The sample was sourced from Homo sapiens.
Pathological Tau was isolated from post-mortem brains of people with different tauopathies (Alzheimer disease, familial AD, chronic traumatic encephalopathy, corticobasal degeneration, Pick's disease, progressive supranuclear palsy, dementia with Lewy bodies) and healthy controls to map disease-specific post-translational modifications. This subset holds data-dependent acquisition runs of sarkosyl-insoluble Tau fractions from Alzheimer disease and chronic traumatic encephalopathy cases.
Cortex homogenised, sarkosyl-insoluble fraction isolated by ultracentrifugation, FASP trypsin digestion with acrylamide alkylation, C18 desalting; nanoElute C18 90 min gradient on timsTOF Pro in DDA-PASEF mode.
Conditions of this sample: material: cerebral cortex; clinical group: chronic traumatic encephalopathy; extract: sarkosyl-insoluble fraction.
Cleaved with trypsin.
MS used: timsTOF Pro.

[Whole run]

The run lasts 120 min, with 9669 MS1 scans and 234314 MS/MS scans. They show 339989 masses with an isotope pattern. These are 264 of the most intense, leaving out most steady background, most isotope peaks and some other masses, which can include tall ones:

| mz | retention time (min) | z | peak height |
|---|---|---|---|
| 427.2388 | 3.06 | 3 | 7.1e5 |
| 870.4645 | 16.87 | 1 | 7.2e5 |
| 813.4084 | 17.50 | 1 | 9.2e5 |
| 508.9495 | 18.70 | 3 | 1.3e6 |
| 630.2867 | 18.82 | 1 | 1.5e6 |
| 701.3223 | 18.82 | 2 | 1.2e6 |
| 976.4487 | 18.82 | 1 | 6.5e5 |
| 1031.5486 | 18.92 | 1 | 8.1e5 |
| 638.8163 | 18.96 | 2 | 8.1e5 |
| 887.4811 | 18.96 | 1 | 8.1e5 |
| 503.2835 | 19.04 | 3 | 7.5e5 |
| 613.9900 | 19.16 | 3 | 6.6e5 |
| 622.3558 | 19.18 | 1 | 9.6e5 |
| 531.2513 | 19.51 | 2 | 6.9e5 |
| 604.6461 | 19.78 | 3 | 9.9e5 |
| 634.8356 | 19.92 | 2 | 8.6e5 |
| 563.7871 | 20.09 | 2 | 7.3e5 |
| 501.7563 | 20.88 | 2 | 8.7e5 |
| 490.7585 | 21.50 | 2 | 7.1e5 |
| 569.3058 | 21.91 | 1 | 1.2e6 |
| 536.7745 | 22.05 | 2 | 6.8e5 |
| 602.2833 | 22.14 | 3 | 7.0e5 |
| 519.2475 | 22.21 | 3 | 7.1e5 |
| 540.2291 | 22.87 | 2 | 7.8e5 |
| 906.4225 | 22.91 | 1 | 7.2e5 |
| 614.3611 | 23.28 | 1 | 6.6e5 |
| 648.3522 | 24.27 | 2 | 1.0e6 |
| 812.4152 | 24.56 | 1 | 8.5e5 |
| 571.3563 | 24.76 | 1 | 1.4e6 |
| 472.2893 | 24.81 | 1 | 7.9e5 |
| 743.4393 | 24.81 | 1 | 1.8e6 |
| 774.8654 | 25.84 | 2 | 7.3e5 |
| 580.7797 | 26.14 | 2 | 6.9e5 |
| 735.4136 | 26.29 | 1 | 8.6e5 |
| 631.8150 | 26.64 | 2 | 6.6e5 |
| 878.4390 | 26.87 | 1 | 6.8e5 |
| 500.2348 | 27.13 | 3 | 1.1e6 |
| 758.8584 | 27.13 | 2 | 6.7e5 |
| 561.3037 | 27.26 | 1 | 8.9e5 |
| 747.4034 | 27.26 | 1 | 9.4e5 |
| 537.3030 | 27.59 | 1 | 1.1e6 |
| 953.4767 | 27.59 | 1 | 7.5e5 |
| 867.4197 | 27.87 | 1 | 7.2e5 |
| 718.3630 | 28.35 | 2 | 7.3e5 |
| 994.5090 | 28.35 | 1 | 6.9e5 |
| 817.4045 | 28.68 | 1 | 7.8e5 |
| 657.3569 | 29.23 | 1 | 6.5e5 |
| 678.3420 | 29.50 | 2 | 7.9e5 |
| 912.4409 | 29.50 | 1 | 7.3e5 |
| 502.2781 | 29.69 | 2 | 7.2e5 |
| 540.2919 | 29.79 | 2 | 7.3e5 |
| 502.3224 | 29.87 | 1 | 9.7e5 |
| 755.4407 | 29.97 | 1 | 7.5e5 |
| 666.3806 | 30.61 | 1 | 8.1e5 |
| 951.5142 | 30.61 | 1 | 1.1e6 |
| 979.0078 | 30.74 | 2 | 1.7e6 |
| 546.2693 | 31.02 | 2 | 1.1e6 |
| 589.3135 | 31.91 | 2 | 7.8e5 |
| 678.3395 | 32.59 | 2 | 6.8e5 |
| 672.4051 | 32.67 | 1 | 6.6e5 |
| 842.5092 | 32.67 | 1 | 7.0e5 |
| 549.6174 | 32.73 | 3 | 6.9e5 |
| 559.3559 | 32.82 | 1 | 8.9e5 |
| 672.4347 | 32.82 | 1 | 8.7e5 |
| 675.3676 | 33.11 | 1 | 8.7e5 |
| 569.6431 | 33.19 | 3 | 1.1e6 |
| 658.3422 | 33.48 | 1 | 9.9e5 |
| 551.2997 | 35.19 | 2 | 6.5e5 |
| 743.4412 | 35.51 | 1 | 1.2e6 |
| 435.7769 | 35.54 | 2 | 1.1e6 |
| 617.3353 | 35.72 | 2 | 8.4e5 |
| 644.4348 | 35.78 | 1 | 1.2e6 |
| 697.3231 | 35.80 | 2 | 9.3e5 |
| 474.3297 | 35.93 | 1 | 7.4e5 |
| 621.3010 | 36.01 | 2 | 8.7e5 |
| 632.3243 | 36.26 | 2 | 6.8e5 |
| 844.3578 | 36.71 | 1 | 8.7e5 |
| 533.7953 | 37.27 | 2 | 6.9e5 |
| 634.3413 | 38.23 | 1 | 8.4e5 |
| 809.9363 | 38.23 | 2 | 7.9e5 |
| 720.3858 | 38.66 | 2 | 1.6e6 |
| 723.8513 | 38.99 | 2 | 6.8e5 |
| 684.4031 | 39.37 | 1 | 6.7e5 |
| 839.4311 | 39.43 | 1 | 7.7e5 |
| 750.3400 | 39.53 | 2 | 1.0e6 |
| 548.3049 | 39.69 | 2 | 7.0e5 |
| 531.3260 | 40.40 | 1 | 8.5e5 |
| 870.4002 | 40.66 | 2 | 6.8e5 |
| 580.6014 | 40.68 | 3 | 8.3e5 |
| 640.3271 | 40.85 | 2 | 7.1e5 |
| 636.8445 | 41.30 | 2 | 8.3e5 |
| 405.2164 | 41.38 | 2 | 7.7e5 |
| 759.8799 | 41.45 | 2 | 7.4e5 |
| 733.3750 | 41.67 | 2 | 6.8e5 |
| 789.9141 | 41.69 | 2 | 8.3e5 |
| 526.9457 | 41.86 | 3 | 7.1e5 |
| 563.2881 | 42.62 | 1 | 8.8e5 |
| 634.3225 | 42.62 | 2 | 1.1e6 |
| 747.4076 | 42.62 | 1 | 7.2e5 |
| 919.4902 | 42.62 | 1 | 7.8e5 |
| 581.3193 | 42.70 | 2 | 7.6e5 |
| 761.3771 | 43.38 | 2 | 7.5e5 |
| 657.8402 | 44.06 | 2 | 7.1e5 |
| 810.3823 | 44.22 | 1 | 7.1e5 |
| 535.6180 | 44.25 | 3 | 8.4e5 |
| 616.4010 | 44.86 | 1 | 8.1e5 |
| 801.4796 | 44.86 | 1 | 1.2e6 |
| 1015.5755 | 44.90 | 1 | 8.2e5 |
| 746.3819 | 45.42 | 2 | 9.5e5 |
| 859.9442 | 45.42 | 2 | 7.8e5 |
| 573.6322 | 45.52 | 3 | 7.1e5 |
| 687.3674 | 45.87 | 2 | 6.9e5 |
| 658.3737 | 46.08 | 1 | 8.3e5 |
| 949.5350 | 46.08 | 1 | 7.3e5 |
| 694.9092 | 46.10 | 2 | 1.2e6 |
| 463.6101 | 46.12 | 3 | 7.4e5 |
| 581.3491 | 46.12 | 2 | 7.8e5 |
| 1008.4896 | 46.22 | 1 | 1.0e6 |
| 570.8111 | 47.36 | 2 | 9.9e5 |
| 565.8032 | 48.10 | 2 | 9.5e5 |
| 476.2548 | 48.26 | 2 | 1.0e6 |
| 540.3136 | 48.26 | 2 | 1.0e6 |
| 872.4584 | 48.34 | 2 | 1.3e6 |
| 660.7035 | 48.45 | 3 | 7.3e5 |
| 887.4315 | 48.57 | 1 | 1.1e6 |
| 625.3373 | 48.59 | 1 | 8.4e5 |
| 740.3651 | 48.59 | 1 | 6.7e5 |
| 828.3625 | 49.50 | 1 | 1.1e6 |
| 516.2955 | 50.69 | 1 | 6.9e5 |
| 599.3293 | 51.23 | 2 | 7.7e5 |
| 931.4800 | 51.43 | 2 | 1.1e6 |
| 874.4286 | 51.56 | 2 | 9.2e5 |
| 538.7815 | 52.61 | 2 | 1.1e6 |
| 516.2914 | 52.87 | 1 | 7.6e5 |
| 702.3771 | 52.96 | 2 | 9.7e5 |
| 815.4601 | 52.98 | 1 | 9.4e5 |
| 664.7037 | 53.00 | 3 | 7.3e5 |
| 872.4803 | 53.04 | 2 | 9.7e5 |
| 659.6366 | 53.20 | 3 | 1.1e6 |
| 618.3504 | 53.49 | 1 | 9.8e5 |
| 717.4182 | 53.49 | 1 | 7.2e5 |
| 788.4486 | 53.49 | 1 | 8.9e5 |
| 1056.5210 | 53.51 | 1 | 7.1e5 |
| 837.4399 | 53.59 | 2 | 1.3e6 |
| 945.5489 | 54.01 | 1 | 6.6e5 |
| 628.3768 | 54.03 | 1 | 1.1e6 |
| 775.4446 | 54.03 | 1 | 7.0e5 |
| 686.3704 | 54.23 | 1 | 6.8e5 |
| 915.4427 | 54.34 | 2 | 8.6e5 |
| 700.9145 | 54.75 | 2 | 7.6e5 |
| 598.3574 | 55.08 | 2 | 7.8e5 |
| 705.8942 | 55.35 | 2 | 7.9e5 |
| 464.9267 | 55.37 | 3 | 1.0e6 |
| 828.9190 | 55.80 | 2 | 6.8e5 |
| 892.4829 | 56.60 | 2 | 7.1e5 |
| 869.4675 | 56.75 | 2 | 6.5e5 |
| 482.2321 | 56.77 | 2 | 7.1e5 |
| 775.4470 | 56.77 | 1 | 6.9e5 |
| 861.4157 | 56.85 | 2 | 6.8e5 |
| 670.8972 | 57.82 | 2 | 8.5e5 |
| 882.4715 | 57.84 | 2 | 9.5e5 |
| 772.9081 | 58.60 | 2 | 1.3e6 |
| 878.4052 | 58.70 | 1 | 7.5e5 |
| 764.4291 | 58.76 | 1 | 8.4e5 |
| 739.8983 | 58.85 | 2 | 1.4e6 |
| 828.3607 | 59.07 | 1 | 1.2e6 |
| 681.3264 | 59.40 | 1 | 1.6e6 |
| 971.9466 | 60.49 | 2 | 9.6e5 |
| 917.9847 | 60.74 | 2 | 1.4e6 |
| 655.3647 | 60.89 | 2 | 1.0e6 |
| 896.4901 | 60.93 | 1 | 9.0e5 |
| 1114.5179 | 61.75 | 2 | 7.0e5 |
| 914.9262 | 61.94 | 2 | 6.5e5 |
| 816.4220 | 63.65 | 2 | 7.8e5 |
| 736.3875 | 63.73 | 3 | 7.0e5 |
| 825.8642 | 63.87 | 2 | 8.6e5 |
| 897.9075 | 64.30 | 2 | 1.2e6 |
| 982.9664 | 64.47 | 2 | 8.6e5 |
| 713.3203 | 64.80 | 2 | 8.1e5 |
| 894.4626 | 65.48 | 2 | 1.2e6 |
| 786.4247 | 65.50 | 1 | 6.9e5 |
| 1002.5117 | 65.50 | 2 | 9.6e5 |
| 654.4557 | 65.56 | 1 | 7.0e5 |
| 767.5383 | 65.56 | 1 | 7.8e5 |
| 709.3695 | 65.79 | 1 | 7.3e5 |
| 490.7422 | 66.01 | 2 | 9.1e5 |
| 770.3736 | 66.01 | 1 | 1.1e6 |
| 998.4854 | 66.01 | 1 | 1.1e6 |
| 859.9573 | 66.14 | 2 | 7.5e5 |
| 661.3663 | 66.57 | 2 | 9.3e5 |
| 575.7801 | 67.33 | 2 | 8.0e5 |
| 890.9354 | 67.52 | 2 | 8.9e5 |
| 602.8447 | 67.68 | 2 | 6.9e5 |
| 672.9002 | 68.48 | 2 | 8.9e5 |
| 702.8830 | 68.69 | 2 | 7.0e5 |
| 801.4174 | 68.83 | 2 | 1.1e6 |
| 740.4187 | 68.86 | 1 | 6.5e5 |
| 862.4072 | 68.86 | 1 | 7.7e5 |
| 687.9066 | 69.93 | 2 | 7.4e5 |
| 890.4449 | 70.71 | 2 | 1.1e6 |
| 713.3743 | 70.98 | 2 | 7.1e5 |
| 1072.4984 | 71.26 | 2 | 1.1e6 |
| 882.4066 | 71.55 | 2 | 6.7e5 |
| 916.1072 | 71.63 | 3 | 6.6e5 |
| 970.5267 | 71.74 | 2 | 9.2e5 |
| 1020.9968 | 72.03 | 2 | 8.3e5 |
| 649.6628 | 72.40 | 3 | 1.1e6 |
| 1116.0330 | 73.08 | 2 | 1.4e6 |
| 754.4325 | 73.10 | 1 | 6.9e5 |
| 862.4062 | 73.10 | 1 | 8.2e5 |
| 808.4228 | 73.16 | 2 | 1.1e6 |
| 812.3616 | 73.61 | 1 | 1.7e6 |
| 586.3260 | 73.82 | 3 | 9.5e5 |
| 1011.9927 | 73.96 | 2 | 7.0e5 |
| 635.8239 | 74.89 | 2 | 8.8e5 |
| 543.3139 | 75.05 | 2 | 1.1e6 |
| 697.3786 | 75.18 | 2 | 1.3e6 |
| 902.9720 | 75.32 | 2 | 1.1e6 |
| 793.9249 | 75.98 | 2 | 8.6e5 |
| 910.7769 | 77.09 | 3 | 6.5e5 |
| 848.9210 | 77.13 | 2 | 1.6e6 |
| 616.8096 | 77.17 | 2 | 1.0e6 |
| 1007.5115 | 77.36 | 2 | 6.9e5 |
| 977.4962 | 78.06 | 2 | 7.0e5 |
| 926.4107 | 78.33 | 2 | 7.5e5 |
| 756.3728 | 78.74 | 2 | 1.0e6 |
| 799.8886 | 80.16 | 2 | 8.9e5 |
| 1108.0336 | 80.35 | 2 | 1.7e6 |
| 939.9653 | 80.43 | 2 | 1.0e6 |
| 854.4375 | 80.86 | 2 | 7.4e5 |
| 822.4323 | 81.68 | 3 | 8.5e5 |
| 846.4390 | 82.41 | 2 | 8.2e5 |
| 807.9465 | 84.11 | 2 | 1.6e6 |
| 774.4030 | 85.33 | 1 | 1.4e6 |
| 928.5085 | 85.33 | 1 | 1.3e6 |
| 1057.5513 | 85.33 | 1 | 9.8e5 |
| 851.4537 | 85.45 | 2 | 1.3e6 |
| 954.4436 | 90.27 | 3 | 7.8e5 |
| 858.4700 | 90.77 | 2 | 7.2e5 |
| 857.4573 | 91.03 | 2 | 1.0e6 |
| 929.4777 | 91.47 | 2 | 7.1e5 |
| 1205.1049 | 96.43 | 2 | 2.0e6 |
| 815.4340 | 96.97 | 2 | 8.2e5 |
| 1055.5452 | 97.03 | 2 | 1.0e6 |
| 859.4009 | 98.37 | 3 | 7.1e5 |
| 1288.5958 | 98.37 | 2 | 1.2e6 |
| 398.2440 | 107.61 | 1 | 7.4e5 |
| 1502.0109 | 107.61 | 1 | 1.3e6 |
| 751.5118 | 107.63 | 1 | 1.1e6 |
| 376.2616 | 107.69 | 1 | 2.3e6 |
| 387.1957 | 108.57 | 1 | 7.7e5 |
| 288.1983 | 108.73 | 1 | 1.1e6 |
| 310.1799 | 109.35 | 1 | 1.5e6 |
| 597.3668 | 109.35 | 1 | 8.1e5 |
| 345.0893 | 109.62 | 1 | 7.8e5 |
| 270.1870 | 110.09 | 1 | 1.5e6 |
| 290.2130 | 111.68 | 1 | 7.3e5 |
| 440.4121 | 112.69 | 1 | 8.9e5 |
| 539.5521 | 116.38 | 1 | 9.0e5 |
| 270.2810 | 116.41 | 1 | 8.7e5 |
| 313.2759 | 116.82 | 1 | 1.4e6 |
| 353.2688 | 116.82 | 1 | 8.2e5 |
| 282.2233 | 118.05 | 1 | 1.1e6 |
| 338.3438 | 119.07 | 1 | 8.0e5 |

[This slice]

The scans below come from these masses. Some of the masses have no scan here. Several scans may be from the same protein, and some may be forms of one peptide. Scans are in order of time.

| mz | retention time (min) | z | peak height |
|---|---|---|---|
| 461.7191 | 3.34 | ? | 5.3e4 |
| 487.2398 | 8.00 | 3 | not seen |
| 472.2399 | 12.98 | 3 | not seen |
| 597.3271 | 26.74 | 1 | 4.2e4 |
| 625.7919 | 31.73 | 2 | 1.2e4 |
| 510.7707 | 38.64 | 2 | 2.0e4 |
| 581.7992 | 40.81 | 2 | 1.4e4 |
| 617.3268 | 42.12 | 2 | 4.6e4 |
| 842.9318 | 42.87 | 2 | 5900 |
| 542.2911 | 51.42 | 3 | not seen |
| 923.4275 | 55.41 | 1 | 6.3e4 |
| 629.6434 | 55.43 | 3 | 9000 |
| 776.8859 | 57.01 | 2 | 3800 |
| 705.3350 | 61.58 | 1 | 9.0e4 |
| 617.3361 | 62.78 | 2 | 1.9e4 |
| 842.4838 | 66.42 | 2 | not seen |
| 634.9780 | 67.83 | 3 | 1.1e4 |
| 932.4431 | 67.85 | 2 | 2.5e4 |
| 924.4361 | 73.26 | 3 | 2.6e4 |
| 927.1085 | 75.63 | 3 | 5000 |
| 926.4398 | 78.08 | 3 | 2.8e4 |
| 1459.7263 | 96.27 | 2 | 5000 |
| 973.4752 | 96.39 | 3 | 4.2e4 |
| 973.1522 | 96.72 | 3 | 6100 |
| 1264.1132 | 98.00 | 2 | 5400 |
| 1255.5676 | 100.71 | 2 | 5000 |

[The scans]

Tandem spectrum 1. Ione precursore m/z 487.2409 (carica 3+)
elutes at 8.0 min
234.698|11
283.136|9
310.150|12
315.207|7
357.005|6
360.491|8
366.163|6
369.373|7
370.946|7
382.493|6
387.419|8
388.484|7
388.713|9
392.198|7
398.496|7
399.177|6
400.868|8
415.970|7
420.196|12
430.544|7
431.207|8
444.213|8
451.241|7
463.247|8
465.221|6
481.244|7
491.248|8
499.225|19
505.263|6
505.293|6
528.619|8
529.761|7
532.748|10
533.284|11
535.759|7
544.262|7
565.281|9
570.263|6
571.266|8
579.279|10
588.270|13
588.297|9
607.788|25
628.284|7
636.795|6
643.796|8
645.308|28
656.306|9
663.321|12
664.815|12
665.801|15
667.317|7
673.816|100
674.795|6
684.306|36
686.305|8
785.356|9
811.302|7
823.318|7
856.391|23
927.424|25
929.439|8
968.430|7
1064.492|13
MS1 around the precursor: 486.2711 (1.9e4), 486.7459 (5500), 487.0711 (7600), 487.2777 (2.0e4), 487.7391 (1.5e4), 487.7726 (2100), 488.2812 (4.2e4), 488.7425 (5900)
Possible peptides: {"IGPQHAATNATHAGN": "near certain, 99%"}
Marked peaks:
* 673.816 = y14 2+
* 684.306 = y7
* 645.308 = y13 2+
* 927.424 = y10
* 856.391 = y9
* 499.225 = y5
* 1064.492 = y11
* 588.270 = y12-NH3 2+
* 420.196 = int(GPQH)
* 310.150 = int(ATH)
* 664.815 = y14-H2O 2+
* 533.284 = b5
* 532.748 = y11 2+
* 785.356 = y8
* 481.244 = b10 2+
* 570.263 = y6
* 636.795 = y13-NH3 2+
* 505.293 = a5

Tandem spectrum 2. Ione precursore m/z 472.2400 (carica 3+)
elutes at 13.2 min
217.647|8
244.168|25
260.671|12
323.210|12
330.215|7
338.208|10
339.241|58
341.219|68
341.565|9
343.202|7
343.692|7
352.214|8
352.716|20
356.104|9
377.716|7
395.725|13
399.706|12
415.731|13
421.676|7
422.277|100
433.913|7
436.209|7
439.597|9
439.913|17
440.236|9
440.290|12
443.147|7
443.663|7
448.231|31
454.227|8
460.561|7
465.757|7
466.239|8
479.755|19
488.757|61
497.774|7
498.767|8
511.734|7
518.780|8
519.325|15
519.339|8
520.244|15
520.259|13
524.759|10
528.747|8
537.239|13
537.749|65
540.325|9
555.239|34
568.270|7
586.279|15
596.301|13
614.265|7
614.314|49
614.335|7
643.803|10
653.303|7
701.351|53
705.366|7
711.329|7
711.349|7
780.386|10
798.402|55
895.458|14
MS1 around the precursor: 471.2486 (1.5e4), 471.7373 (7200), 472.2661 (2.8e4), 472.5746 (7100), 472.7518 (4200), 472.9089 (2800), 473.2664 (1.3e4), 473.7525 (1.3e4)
Possible peptides: {"RQRVC(pam)SSEGPPK": "likely, 65%", "something unlisted": "long shot, 35%"}
Marked peaks:
* 341.219 = y3
* 537.749 = b9 2+
* 701.351 = y7
* 614.314 = y6
* 244.168 = y2
* 586.279 = b10 2+
* 596.301 = y6-H2O
* 323.210 = y3-H2O
* 466.239 = prec-H2O 3+
* 528.747 = b9-H2O 2+
* 436.209 = b7-NH3 2+

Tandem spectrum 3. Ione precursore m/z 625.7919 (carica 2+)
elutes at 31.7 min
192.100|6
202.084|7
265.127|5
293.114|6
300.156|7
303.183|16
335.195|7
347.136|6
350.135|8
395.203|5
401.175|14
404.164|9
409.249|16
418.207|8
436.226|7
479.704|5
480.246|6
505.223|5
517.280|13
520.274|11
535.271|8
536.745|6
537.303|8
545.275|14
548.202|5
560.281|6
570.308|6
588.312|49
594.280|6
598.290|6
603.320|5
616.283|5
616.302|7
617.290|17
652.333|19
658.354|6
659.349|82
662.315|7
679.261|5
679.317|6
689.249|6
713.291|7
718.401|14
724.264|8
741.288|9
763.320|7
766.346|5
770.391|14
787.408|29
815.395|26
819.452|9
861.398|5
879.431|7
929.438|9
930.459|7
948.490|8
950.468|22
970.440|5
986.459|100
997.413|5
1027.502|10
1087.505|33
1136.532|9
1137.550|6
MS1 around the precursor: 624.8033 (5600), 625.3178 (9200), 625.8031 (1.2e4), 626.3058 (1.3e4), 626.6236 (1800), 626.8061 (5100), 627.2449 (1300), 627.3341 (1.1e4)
Possible peptides: {"YTGNYDQYVK": "near certain, 99%"}
Marked peaks:
* 986.459 = y8
* 1087.505 = y9
* 815.395 = y6
* 652.333 = y5
* 409.249 = y3
* 520.274 = y4-NH3
* 929.438 = y7
* 537.303 = y4

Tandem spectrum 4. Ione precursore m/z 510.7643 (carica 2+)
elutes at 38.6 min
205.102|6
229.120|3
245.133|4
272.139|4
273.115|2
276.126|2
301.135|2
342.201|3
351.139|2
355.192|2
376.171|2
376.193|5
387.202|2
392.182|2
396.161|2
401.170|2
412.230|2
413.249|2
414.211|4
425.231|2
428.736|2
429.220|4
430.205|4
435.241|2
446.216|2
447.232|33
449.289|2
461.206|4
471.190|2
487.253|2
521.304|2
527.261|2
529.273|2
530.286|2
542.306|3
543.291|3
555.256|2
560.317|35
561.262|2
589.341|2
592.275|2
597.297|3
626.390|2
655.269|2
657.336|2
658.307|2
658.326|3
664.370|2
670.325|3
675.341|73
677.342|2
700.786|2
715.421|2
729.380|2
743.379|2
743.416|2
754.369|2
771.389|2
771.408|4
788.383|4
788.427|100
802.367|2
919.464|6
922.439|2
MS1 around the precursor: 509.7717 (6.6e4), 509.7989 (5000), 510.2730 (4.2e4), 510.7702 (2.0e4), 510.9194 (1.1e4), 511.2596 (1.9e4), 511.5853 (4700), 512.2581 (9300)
Possible peptides: {"TMLDIASNR": "near certain, 99%"}
Marked peaks:
* 788.427 = y7
* 675.341 = y6
* 560.317 = y5
* 447.232 = y4
* 205.102 = a2
* 919.464 = y8
* 376.193 = y3
* 429.220 = y4-H2O
* 430.205 = y4-NH3
* 245.133 = int(ML)
* 461.206 = b4
* 229.120 = int(LD)
* 543.291 = y5-NH3
* 342.201 = int(LDI)
* 542.306 = y5-H2O
* 657.336 = y6-H2O

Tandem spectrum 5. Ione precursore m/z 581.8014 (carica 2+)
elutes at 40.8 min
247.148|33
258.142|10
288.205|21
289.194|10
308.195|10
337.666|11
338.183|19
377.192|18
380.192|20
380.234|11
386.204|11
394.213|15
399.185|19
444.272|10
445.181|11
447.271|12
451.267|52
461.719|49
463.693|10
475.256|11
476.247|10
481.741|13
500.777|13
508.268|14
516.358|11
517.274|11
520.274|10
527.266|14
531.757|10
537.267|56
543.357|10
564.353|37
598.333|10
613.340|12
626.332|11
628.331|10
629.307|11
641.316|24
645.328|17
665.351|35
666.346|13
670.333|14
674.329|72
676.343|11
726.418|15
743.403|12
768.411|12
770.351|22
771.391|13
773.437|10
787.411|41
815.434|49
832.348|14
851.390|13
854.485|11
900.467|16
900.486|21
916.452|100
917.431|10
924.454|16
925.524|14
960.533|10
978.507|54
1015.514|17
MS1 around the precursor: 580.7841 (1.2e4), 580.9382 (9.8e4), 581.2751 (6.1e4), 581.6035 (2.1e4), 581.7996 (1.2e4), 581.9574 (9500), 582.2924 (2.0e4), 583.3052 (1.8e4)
Possible peptides: {"FVEIHFNEK": "likely, 80%", "something unlisted": "long shot, 20%"}
Marked peaks:
* 916.452 = y7
* 674.329 = y5
* 537.267 = y4
* 787.411 = y6
* 247.148 = b2
* 380.192 = int(EIH)
* 1015.514 = y8
* 394.213 = y6 2+
* 508.268 = y8 2+
* 527.266 = int(EIHF)
* 626.332 = b5
* 337.666 = y5 2+
* 258.142 = y2-H2O
* 598.333 = a5

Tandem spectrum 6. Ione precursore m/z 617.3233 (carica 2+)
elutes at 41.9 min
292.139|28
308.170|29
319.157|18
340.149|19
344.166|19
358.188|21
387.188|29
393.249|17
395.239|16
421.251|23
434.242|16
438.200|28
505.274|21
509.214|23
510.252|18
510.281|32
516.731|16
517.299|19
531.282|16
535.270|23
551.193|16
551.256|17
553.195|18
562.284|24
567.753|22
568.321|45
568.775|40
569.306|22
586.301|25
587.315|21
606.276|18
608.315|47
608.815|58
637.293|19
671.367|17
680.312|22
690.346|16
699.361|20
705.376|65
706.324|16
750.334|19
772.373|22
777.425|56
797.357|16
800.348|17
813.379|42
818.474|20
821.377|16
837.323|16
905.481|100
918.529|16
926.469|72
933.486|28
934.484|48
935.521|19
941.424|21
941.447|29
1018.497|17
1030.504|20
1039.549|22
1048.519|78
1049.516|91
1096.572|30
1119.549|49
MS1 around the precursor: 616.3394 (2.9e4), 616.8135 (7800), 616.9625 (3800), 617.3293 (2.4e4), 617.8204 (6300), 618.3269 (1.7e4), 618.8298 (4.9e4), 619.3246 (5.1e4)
Possible peptides: {"HGLIFMETSAK": "near certain, 99%"}
Marked peaks:
* 926.469 = y8
* 608.815 = prec-H2O 2+ isotope
* 608.315 = prec-H2O 2+
* 568.321 = b5
* 813.379 = y7
* 1096.572 = y10
* 308.170 = b3
* 535.270 = y5
* 421.251 = b4
* 1039.549 = y9
* 699.361 = b6
* 671.367 = a6

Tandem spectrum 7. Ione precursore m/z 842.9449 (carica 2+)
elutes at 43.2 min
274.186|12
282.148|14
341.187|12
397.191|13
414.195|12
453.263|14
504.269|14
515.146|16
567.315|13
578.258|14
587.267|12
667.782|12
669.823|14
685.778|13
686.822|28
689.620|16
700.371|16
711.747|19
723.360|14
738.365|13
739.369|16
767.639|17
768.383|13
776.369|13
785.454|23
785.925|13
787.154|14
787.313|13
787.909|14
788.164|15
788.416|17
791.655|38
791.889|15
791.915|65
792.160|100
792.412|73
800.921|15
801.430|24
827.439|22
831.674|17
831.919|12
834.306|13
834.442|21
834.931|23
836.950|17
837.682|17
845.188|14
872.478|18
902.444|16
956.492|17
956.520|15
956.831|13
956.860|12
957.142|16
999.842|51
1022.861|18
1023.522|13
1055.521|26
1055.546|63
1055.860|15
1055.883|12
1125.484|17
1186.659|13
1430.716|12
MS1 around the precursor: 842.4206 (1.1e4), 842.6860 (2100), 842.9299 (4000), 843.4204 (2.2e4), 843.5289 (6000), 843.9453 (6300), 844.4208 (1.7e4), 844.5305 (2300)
Possible peptides: no reliable match

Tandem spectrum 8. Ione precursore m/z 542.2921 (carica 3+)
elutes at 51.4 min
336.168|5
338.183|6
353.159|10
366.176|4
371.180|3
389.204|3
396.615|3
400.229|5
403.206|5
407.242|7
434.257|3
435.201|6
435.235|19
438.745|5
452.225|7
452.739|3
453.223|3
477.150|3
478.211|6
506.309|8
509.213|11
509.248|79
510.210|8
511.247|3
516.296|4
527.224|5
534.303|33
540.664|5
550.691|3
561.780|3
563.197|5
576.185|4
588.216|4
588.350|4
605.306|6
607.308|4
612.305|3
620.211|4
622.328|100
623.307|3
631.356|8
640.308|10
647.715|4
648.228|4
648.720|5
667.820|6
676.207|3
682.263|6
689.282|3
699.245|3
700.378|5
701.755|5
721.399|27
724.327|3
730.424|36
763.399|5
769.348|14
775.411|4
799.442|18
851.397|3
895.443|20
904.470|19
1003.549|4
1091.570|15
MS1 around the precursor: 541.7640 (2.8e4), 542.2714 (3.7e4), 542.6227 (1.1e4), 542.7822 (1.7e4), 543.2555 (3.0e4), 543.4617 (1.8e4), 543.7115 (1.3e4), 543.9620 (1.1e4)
Possible peptides: {"VPTHVPVC(pam)VLGNYR": "near certain, 99%"}
Marked peaks:
* 622.328 = y5
* 509.248 = y4
* 730.424 = b7
* 534.303 = b5
* 721.399 = y6
* 895.443 = y7
* 904.470 = b8
* 435.235 = b4
* 1091.570 = y9
* 506.309 = a5
* 631.356 = b6
* 407.242 = a4
* 452.225 = y3
* 435.201 = y3-NH3
* 338.183 = y2
* 605.306 = y5-NH3
* 763.399 = y13 2+
* 336.168 = int(PTH)
* 1003.549 = b9
* 516.296 = b5-H2O
* 452.739 = b8 2+

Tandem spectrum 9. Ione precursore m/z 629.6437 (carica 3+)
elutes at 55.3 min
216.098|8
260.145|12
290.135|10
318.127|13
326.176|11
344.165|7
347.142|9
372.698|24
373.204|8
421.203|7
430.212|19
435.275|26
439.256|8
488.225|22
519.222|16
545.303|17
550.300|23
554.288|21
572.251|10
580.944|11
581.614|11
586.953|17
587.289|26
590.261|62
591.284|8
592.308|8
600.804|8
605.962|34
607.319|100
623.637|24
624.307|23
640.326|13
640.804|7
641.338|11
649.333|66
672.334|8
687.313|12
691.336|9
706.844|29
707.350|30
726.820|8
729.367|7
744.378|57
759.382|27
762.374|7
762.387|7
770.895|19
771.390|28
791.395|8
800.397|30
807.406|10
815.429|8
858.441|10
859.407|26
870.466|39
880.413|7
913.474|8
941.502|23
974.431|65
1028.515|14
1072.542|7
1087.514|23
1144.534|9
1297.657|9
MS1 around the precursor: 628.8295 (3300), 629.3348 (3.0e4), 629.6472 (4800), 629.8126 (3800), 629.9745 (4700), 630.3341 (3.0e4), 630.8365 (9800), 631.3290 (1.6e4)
Possible peptides: {"AGSMKDPLLDDHGDFIR": "near certain, 99%"}
Marked peaks:
* 607.319 = y5
* 649.333 = y11 2+
* 974.431 = y8
* 590.261 = b6
* 744.378 = y6
* 605.962 = y16 3+
* 800.397 = b8
* 707.350 = y12 2+ isotope
* 706.844 = y12 2+
* 859.407 = y7
* 435.275 = y3
* 587.289 = y15 3+ isotope
* 372.698 = y6 2+
* 623.637 = prec-H2O 3+
* 550.300 = y4
* 1087.514 = y9
* 770.895 = y13 2+
* 430.212 = y7 2+
* 586.953 = y15 3+
* 1028.515 = b10
* 640.326 = y11-H2O 2+
* 687.313 = b7
* 260.145 = int(MK)
* 572.251 = b6-H2O
* 1297.657 = y11
* 347.142 = b4
* 216.098 = b3
* 726.820 = b14 2+
* 913.474 = b9
* 600.804 = y10 2+
* 439.256 = int(DPLL)
* 344.165 = b7 2+
* 640.804 = b12 2+
* 762.374 = y13-NH3 2+
* 421.203 = y7-H2O 2+

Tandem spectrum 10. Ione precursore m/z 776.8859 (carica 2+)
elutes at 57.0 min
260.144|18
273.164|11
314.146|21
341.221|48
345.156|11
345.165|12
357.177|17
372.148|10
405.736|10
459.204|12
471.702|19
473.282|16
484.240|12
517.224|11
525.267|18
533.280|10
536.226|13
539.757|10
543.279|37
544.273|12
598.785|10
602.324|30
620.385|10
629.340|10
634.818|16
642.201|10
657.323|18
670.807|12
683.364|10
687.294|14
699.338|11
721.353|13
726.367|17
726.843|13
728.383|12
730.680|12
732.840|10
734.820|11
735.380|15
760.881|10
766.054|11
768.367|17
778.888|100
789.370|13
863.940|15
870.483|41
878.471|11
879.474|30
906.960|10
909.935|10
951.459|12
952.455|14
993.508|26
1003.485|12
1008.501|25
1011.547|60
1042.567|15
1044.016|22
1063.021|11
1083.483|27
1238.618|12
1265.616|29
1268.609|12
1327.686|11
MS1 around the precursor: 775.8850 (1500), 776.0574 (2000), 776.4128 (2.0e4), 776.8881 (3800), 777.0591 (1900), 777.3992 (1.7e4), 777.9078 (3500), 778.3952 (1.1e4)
Possible peptides: {"C(pam)LGSQDYLELANR": "very likely, 90%"}
Marked peaks:
* 602.324 = y5
* 1265.616 = y11
* 993.508 = y8
* 260.144 = a2
* 768.367 = prec-NH3 2+
* 473.282 = y4
* 345.156 = b3
* 878.471 = y7

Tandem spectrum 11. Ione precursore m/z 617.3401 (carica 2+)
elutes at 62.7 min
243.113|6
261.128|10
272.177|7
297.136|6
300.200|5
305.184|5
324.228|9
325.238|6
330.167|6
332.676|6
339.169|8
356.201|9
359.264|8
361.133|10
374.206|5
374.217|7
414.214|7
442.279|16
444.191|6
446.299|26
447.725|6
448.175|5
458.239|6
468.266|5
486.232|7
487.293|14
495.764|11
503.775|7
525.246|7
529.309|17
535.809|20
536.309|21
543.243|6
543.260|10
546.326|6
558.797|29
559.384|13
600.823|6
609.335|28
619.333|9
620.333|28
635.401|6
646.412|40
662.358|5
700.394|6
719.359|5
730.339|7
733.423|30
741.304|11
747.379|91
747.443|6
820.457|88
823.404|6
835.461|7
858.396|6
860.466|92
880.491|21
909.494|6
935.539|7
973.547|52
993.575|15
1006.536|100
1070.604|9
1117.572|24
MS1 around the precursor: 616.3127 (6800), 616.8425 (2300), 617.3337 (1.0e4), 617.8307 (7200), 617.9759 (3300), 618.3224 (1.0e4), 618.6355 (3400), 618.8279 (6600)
Possible peptides: {"VQWC(pam)SLSVIK": "near certain, 99%"}
Marked peaks:
* 1006.536 = y8
* 820.457 = y7
* 646.412 = y6
* 558.797 = y9-H2O 2+
* 446.299 = y4
* 1117.572 = y9-NH3
* 559.384 = y5
* 359.264 = y3
* 414.214 = b3
* 503.775 = y8 2+
* 858.396 = b7-NH3

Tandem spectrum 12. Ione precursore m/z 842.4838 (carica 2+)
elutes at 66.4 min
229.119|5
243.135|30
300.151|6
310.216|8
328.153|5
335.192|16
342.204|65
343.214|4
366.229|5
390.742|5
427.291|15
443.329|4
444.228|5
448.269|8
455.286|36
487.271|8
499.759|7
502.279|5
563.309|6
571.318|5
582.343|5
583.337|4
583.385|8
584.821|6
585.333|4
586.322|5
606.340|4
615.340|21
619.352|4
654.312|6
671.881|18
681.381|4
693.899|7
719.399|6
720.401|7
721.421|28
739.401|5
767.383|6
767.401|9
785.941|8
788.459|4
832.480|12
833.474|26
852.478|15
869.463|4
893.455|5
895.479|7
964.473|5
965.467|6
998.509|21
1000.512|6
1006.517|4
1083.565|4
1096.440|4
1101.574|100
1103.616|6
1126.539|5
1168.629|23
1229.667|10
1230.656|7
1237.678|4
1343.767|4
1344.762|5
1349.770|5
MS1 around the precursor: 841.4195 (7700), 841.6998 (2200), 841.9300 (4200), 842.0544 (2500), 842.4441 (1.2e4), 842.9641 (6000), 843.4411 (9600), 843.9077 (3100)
Possible peptides: {"IEVIKPGDLGVDLTSK": "near certain, 99%"}
Marked peaks:
* 1101.574 = y11
* 342.204 = b3
* 455.286 = b4
* 243.135 = b2
* 721.421 = y14 2+
* 833.474 = prec-H2O 2+
* 615.340 = y12 2+
* 671.881 = y13 2+
* 335.192 = y3
* 852.478 = b8
* 427.291 = a4
* 832.480 = y8
* 1229.667 = y12
* 785.941 = y15 2+
* 448.269 = y4
* 583.385 = b5
* 719.399 = y7
* 563.309 = y5
* 1349.770 = b13
* 229.119 = int(EV)
* 1083.565 = y11-H2O
* 606.340 = y12-H2O 2+

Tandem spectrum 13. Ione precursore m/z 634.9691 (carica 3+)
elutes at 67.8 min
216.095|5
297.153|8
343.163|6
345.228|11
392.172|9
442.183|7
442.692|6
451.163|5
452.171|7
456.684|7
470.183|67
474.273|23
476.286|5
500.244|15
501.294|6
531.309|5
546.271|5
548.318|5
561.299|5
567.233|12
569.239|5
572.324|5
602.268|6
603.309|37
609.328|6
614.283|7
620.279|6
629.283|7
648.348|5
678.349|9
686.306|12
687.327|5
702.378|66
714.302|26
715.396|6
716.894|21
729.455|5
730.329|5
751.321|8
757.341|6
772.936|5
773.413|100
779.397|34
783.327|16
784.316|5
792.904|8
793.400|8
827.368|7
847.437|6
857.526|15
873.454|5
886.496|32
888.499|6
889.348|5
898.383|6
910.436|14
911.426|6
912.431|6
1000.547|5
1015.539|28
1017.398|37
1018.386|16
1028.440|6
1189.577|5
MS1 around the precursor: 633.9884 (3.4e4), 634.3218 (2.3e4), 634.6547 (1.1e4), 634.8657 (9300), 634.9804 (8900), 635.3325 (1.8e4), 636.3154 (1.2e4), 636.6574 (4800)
Possible peptides: {"HSMNPFC(pam)EIAVEEAVR": "near certain, 99%"}
Marked peaks:
* 773.413 = y7
* 470.183 = b4
* 702.378 = y6
* 1017.398 = b8
* 603.309 = y5
* 886.496 = y8
* 1015.539 = y9
* 714.302 = b6
* 474.273 = y4
* 567.233 = b5
* 686.306 = a6
* 345.228 = y3
* 629.283 = prec-NH3 3+
* 442.183 = a4
* 452.171 = b4-H2O
* 1189.577 = y10
* 451.163 = int(FC(pam)E)
Probable co-eluting peptide: NATNVEQSFMTM(ox)AAEIK (3+), giving b5 500.244, y6 678.349, b7 757.341, y7 779.397, y8 910.436

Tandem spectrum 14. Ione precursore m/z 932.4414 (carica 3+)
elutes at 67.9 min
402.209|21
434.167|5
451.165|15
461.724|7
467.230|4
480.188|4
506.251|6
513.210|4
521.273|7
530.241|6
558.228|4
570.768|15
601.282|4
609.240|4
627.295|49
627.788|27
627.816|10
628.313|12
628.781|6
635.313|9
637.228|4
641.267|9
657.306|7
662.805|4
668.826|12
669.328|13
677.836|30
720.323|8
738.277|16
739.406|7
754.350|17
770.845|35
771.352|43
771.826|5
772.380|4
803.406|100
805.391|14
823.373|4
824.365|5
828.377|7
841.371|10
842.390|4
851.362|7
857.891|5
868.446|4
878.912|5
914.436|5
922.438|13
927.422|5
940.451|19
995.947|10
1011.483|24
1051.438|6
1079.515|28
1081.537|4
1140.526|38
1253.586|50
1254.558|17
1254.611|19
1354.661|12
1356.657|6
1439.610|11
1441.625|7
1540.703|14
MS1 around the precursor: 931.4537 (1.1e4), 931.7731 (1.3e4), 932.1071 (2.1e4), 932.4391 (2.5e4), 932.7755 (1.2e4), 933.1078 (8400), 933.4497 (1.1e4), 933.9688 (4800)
Possible peptides: {"AYHEQLTVAEITN(deam)AC(pam)FEPANQM(ox)VK": "likely, 80%", "something unlisted": "long shot, 20%"}
Marked peaks:
* 803.406 = y7
* 1253.586 = y10
* 627.295 = y10 2+
* 771.352 = y13 2+ isotope
* 770.845 = y13 2+
* 1079.515 = y9
* 402.209 = y7 2+
* 451.165 = int(C(pam)FE)
* 1540.703 = y13
* 628.313 = b11 2+
* 1439.610 = y12
* 635.313 = y5
* 720.323 = y12 2+
* 521.273 = y4
* 739.406 = y7-CH4SO
* 1356.657 = b12
* 927.422 = y16 2+
* 914.436 = y8-H2O
* 662.805 = y11 2+
* 868.446 = y8-CH4SO
* 558.228 = int(YHEQ)

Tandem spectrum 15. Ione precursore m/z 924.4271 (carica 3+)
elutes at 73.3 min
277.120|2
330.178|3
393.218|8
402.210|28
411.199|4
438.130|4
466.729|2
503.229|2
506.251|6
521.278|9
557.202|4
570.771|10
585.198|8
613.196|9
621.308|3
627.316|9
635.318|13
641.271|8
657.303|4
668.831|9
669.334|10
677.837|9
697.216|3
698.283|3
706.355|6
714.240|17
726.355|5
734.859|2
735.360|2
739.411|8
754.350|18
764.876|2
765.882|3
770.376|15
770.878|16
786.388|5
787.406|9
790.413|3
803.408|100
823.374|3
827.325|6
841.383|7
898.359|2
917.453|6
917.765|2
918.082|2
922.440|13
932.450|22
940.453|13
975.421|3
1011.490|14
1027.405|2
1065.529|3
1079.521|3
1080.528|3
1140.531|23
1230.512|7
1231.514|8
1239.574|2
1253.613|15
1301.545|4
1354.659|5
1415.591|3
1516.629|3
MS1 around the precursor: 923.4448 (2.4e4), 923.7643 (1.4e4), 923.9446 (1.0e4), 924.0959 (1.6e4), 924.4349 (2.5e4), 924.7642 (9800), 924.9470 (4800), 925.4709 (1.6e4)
Possible peptides: {"AYHEQLTVAEITNAC(triox)FEPANQM(ox)VK": "toss-up, 40%", "something unlisted": "toss-up, 60%"}
Marked peaks:
* 803.408 = y7
* 402.210 = y7 2+
* 932.450 = y8
* 635.318 = y5
* 521.278 = y4
* 739.411 = y7-CH4SO
* 393.218 = y3
* 1231.514 = y10 isotope
* 1230.512 = y10
* 706.355 = y6
* 786.388 = y7-NH3
* 438.130 = int(TNAC(triox))
* 657.303 = int(PANQM(ox)V)
* 411.199 = int(PANQ)
* 1301.545 = y11
* 1415.591 = y12
* 1080.528 = y9 isotope
* 1516.629 = y13
* 1079.521 = y9
* 466.729 = y8 2+

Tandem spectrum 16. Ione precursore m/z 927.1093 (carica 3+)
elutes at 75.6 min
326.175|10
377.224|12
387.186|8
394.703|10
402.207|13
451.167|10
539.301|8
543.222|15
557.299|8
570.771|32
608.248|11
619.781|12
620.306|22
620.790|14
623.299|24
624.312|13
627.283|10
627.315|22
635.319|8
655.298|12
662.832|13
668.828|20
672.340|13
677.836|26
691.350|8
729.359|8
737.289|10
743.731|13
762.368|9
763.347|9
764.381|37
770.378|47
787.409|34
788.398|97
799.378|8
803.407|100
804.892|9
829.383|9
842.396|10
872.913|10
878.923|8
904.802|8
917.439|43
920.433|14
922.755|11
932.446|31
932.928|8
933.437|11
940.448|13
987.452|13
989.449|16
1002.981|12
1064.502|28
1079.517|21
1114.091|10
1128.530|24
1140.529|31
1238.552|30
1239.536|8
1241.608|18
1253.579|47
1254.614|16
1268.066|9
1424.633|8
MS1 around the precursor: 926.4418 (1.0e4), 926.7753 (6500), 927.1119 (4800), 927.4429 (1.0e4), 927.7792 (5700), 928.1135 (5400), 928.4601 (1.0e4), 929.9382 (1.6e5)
Possible peptides: {"AYHEQLTVAEITNAC(pam)FEPAN(deam)QMVK": "toss-up, 50%", "AYHEQLTVAEITNAC(pam)FEPANQ(deam)MVK": "long shot, 20%", "something unlisted": "long shot, 30%"}
Positional isomers that this scan does not fully resolve.
Marked peaks (best match):
* 788.398 = y7
* 917.439 = y8
* 1238.552 = y10
* 1064.502 = y9
* 620.306 = y5
* 543.222 = int(PAN(deam)QM)
* 987.452 = b17-H2O 2+
* 655.298 = y11 2+
* 377.224 = y3
* 619.781 = y10 2+
* 451.167 = int(C(pam)FE)
* 394.703 = y7 2+
* 762.368 = b14-H2O 2+
* 691.350 = y6

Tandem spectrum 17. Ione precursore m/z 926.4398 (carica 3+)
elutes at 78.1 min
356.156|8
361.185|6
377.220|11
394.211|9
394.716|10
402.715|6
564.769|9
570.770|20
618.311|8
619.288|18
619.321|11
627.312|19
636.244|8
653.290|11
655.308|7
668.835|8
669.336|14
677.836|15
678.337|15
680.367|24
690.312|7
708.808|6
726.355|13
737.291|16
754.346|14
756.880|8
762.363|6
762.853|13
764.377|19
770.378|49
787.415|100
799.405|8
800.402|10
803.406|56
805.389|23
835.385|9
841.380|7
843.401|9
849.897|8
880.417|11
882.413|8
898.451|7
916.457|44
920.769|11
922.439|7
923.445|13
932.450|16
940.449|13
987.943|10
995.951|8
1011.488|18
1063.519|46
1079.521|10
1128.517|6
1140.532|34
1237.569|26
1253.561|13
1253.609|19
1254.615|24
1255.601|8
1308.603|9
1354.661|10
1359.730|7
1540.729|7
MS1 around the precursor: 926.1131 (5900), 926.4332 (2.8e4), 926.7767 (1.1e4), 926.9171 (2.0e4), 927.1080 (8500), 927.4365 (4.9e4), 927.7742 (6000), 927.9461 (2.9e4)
Possible peptides: {"AYH(ox)EQLTVAEITN(-nh3)AC(pam)FEPANQMVK": "toss-up, 40%", "something unlisted": "toss-up, 60%"}
Marked peaks:
* 787.415 = y7
* 770.378 = y7-NH3
* 1063.519 = y9
* 916.457 = y8
* 1140.532 = b10-H2O
* 1237.569 = y10
* 1254.615 = b11-NH3
* 570.770 = b10-H2O 2+
* 1253.609 = b11-H2O
* 627.312 = b11-H2O 2+
* 619.288 = y10 2+
* 1011.488 = b9-H2O
* 678.337 = b12-NH3 2+
* 677.836 = b12-H2O 2+
* 940.449 = b8-H2O
* 726.355 = b13-H2O 2+
* 377.220 = y3
* 920.769 = prec-NH3 3+
* 619.321 = y5
* 1354.661 = b12-H2O
* 1308.603 = y11
* 394.211 = y7 2+
* 995.951 = b17 2+
* 1540.729 = b14
* 841.380 = b7-H2O
* 898.451 = y8-H2O
* 1128.517 = b20-NH3 2+
* 762.363 = b14-NH3 2+

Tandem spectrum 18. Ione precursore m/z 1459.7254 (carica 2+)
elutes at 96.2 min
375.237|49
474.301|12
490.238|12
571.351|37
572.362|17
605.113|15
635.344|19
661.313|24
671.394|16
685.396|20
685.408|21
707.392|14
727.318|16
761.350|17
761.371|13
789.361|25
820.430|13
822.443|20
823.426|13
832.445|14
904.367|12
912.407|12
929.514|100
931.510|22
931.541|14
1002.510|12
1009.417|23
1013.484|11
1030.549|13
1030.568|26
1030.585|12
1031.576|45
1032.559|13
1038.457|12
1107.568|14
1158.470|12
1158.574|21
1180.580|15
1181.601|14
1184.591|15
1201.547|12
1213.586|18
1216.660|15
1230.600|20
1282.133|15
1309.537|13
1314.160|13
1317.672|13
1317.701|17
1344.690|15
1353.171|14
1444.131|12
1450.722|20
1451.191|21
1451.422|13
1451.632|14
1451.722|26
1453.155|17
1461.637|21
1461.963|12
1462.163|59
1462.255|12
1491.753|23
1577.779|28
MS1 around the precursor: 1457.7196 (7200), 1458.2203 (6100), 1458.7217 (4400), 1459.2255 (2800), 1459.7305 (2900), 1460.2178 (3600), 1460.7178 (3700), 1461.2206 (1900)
Possible peptides: {"SGVISDTELQQALSN(deam)GTWTPFNPVTVR": "toss-up, 50%", "SGVISDTELQ(deam)QALSNGTWTPFNPVTVR": "long shot, 10%", "SGVISDTELQQALSNGTWTPFNPVTVR as its M+1 isotope": "long shot, 5%", "SGVISDTELQQ(deam)ALSNGTWTPFNPVTVR": "long shot, 5%", "something unlisted": "long shot, 30%"}
Marked peaks (best match):
* 929.514 = y8
* 375.237 = y3
* 571.351 = y5
* 1030.568 = y9
* 789.361 = b8
* 1158.574 = b11
* 1451.191 = prec-NH3 2+
* 685.396 = y6
* 1450.722 = prec-H2O 2+
* 1317.701 = y11
* 1180.580 = y21 2+
* 1216.660 = y10
* 761.371 = a8
* 474.301 = y4
* 1013.484 = b10-NH3

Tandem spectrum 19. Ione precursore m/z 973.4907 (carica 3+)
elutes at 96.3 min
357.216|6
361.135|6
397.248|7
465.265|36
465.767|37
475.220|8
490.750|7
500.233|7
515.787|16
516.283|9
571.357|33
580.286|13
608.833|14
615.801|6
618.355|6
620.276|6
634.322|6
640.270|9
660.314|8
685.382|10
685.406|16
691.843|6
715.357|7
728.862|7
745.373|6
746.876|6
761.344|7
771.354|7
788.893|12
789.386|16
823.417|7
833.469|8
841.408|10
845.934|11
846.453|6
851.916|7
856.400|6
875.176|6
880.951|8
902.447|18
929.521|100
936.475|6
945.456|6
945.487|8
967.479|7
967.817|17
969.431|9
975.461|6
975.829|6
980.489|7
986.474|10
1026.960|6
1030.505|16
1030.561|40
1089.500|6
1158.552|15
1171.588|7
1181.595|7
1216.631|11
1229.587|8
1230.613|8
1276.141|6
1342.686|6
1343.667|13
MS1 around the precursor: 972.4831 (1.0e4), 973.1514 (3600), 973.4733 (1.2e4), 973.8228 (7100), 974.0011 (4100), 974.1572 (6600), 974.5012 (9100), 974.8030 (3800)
Possible peptides: {"SGVISDTELQQALSN(deam)GTWTPFNPVTVR": "very likely, 90%"}
Marked peaks:
* 929.521 = y8
* 1030.561 = y9
* 465.767 = y8 2+ isotope
* 465.265 = y8 2+
* 571.357 = y5
* 902.447 = b9
* 967.817 = prec-NH3 3+
* 685.406 = y6
* 515.787 = y9 2+
* 1030.505 = b10
* 1158.552 = b11
* 608.833 = y10 2+
* 788.893 = y14 2+
* 1216.631 = y10
* 660.314 = b7
* 1229.587 = b12
* 880.951 = y16 2+
* 397.248 = int(PVTV)
* 967.479 = prec-H2O 3+
* 1171.588 = y21-H2O 2+
* 771.354 = b8-H2O
* 745.373 = y13 2+
* 1342.686 = b13
* 357.216 = b4
* 936.475 = y17-NH3 2+
* 361.135 = int(SN(deam)GT)

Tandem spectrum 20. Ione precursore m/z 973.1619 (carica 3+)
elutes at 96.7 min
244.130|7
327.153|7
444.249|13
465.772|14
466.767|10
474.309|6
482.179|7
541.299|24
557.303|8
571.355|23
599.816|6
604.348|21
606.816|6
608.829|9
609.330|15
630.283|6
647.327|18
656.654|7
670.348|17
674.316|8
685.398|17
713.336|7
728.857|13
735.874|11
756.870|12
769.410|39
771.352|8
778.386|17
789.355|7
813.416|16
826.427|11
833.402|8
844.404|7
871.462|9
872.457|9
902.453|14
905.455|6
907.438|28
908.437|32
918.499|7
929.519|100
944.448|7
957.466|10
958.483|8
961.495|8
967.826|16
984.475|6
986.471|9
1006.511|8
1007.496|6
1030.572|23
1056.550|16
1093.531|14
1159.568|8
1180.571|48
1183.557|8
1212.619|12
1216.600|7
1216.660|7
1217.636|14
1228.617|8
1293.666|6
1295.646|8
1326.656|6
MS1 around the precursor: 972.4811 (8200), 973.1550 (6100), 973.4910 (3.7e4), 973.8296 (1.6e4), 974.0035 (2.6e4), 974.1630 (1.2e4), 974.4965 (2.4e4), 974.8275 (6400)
Compared with scan 19, this peptide measures about 0.99 Da lighter. Recurring here: scan 19's b9, y5, y6, y8, y9 and y10 2+.
Possible peptides: {"SGVISDTELQQALSNGTWTPFNPVTVR": "very likely, 90%"}
Marked peaks:
* 929.519 = y8
* 1030.572 = y9
* 571.355 = y5
* 685.398 = y6
* 1056.550 = y19-NH3 2+
* 902.453 = b9
* 444.249 = b5
* 735.874 = y13-H2O 2+
* 871.462 = y16-H2O 2+
* 608.829 = y10 2+
* 1228.617 = y22-H2O 2+
* 771.352 = b8-H2O
* 789.355 = b8
* 244.130 = b3
* 1216.660 = y10
* 599.816 = y10-H2O 2+
* 474.309 = y4
Probable co-eluting peptide: VAEQLEVGMVGVNEGLISSVEC(pam)PFGGVK (3+), giving b5 541.299, y6 604.348, b6 670.348, b7 769.410, y8 907.438, y9 1006.511, y11 1180.571

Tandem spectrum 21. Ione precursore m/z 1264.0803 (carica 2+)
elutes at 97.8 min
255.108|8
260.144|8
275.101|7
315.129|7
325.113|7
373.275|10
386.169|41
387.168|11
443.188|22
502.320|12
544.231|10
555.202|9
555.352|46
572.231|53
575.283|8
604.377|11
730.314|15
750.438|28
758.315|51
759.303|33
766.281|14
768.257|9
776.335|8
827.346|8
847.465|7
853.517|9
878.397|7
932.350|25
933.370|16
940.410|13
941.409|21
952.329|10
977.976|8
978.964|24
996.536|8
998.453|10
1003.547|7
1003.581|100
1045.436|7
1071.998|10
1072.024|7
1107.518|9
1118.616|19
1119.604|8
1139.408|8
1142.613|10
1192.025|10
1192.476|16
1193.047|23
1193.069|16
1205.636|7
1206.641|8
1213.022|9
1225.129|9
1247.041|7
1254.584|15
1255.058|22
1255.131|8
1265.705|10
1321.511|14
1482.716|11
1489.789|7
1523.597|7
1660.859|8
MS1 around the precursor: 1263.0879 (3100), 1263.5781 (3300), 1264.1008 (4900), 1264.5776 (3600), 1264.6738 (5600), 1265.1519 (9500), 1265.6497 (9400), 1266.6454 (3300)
Possible peptides: {"(carb)-TGNAGEWC(pam)LM(ox)ESDPGVFTELIK": "long shot, 30%", "something unlisted": "likely, 70%"}
Marked peaks:
* 1003.581 = y9
* 759.303 = b7
* 750.438 = y6
* 1255.058 = prec-H2O 2+
* 1118.616 = y10
* 933.370 = b8
* 502.320 = y4
* 387.168 = b4
* 373.275 = y3
* 977.976 = y16 2+
* 1206.641 = y11 isotope
* 1205.636 = y11

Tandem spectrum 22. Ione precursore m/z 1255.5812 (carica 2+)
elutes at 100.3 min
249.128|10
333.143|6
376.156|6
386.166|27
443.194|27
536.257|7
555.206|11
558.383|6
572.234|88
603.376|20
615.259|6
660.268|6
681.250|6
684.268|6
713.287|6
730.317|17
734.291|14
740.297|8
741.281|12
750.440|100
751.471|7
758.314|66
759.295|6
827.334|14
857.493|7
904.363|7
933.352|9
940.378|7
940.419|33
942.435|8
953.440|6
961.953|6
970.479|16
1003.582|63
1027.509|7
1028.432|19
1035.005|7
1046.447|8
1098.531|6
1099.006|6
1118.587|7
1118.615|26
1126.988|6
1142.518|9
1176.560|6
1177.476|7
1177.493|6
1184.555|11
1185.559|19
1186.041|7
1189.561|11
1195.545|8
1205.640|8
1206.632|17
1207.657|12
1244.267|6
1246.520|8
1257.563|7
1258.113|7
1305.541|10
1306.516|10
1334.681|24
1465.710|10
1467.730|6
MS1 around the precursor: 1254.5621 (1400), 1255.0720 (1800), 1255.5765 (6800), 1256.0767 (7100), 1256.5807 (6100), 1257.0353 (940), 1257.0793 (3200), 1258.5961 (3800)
Possible peptides: {"(ac)-TGNAGEWC(pam)LMESDPGVFTELIK": "near certain, 99%"}
Marked peaks:
* 750.440 = y6
* 572.234 = b6
* 758.314 = b7
* 1003.582 = y9
* 443.194 = b5
* 386.166 = b4
* 1118.615 = y10
* 1334.681 = y12
* 603.376 = y5
* 1028.432 = b9-NH3
* 730.317 = a7
* 741.281 = b7-NH3
* 555.206 = b6-NH3
* 1305.541 = b11
* 1465.710 = y13
* 740.297 = b7-H2O
* 1205.640 = y11
* 1098.531 = y19 2+

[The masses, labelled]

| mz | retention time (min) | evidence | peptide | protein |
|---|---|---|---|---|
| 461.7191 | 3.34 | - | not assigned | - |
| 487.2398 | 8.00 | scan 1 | IGPQHAATNATHAGN | RAB2A |
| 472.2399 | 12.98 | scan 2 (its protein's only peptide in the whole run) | RQRVC(pam)SSEGPPK (uncertain) | PCDHA1, if the peptide is right (rests on one peptide) |
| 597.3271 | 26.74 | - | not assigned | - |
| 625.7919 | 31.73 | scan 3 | YTGNYDQYVK | ABCF2 |
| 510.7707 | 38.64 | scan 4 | TMLDIASNR | PPP1R7 |
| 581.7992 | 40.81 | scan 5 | FVEIHFNEK (uncertain) | MYO6, if the peptide is right |
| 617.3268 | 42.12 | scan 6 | HGLIFMETSAK | RAB2A (or a close relative) |
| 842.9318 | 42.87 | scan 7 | not assigned | - |
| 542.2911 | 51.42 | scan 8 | VPTHVPVC(pam)VLGNYR | RABL6 |
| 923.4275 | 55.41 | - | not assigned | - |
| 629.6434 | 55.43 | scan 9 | AGSMKDPLLDDHGDFIR | MYO6 |
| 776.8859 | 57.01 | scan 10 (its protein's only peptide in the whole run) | C(pam)LGSQDYLELANR | SCAPER (rests on one peptide) |
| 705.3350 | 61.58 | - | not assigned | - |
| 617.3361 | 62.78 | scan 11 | VQWC(pam)SLSVIK | MYO6 |
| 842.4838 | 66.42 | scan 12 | IEVIKPGDLGVDLTSK | ETFB |
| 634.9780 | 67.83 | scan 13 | HSMNPFC(pam)EIAVEEAVR | ETFB |
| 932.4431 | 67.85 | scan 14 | AYHEQLTVAEITN(deam)AC(pam)FEPANQM(ox)VK (uncertain) | TUBA1C, if the peptide is right |
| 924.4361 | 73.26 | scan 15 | AYHEQLTVAEITNAC(triox)FEPANQM(ox)VK (only a guess) | TUBA1C, if the peptide is right |
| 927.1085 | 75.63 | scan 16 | AYHEQLTVAEITNAC(pam)FEPAN(deam)QMVK (uncertain) | TUBA1C, if the peptide is right |
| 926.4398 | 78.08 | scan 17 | AYH(ox)EQLTVAEITN(-nh3)AC(pam)FEPANQMVK (only a guess) | TUBA1C, if the peptide is right |
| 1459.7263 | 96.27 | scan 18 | SGVISDTELQQALSN(deam)GTWTPFNPVTVR (only a guess) | PDCD6, if the peptide is right |
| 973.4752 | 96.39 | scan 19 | SGVISDTELQQALSN(deam)GTWTPFNPVTVR | PDCD6 |
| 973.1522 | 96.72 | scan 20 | SGVISDTELQQALSNGTWTPFNPVTVR | PDCD6 |
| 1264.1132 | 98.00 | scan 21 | (carb)-TGNAGEWC(pam)LM(ox)ESDPGVFTELIK (only a guess) | UCHL5, if the peptide is right |
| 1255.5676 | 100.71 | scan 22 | (ac)-TGNAGEWC(pam)LMESDPGVFTELIK | UCHL5 |

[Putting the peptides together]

- Scans 1 and 6: 2 peptides of Ras-related protein Rab-2A (RAB2A, P61019). These scans cover residues 141-151 and 187-201 of its 212 residues. 1 of the peptides could also come from a close relative.
- Scans 9 and 11: 2 peptides of Unconventional myosin-VI (MYO6, Q9UM54). These scans cover residues 303-319 and 796-805 of its 1294 residues. Scan 5 may belong here too.
- Scans 12 and 13: 2 peptides of Electron transfer flavoprotein subunit beta (ETFB, P38117). These scans cover residues 36-51 and 206-221 of its 255 residues.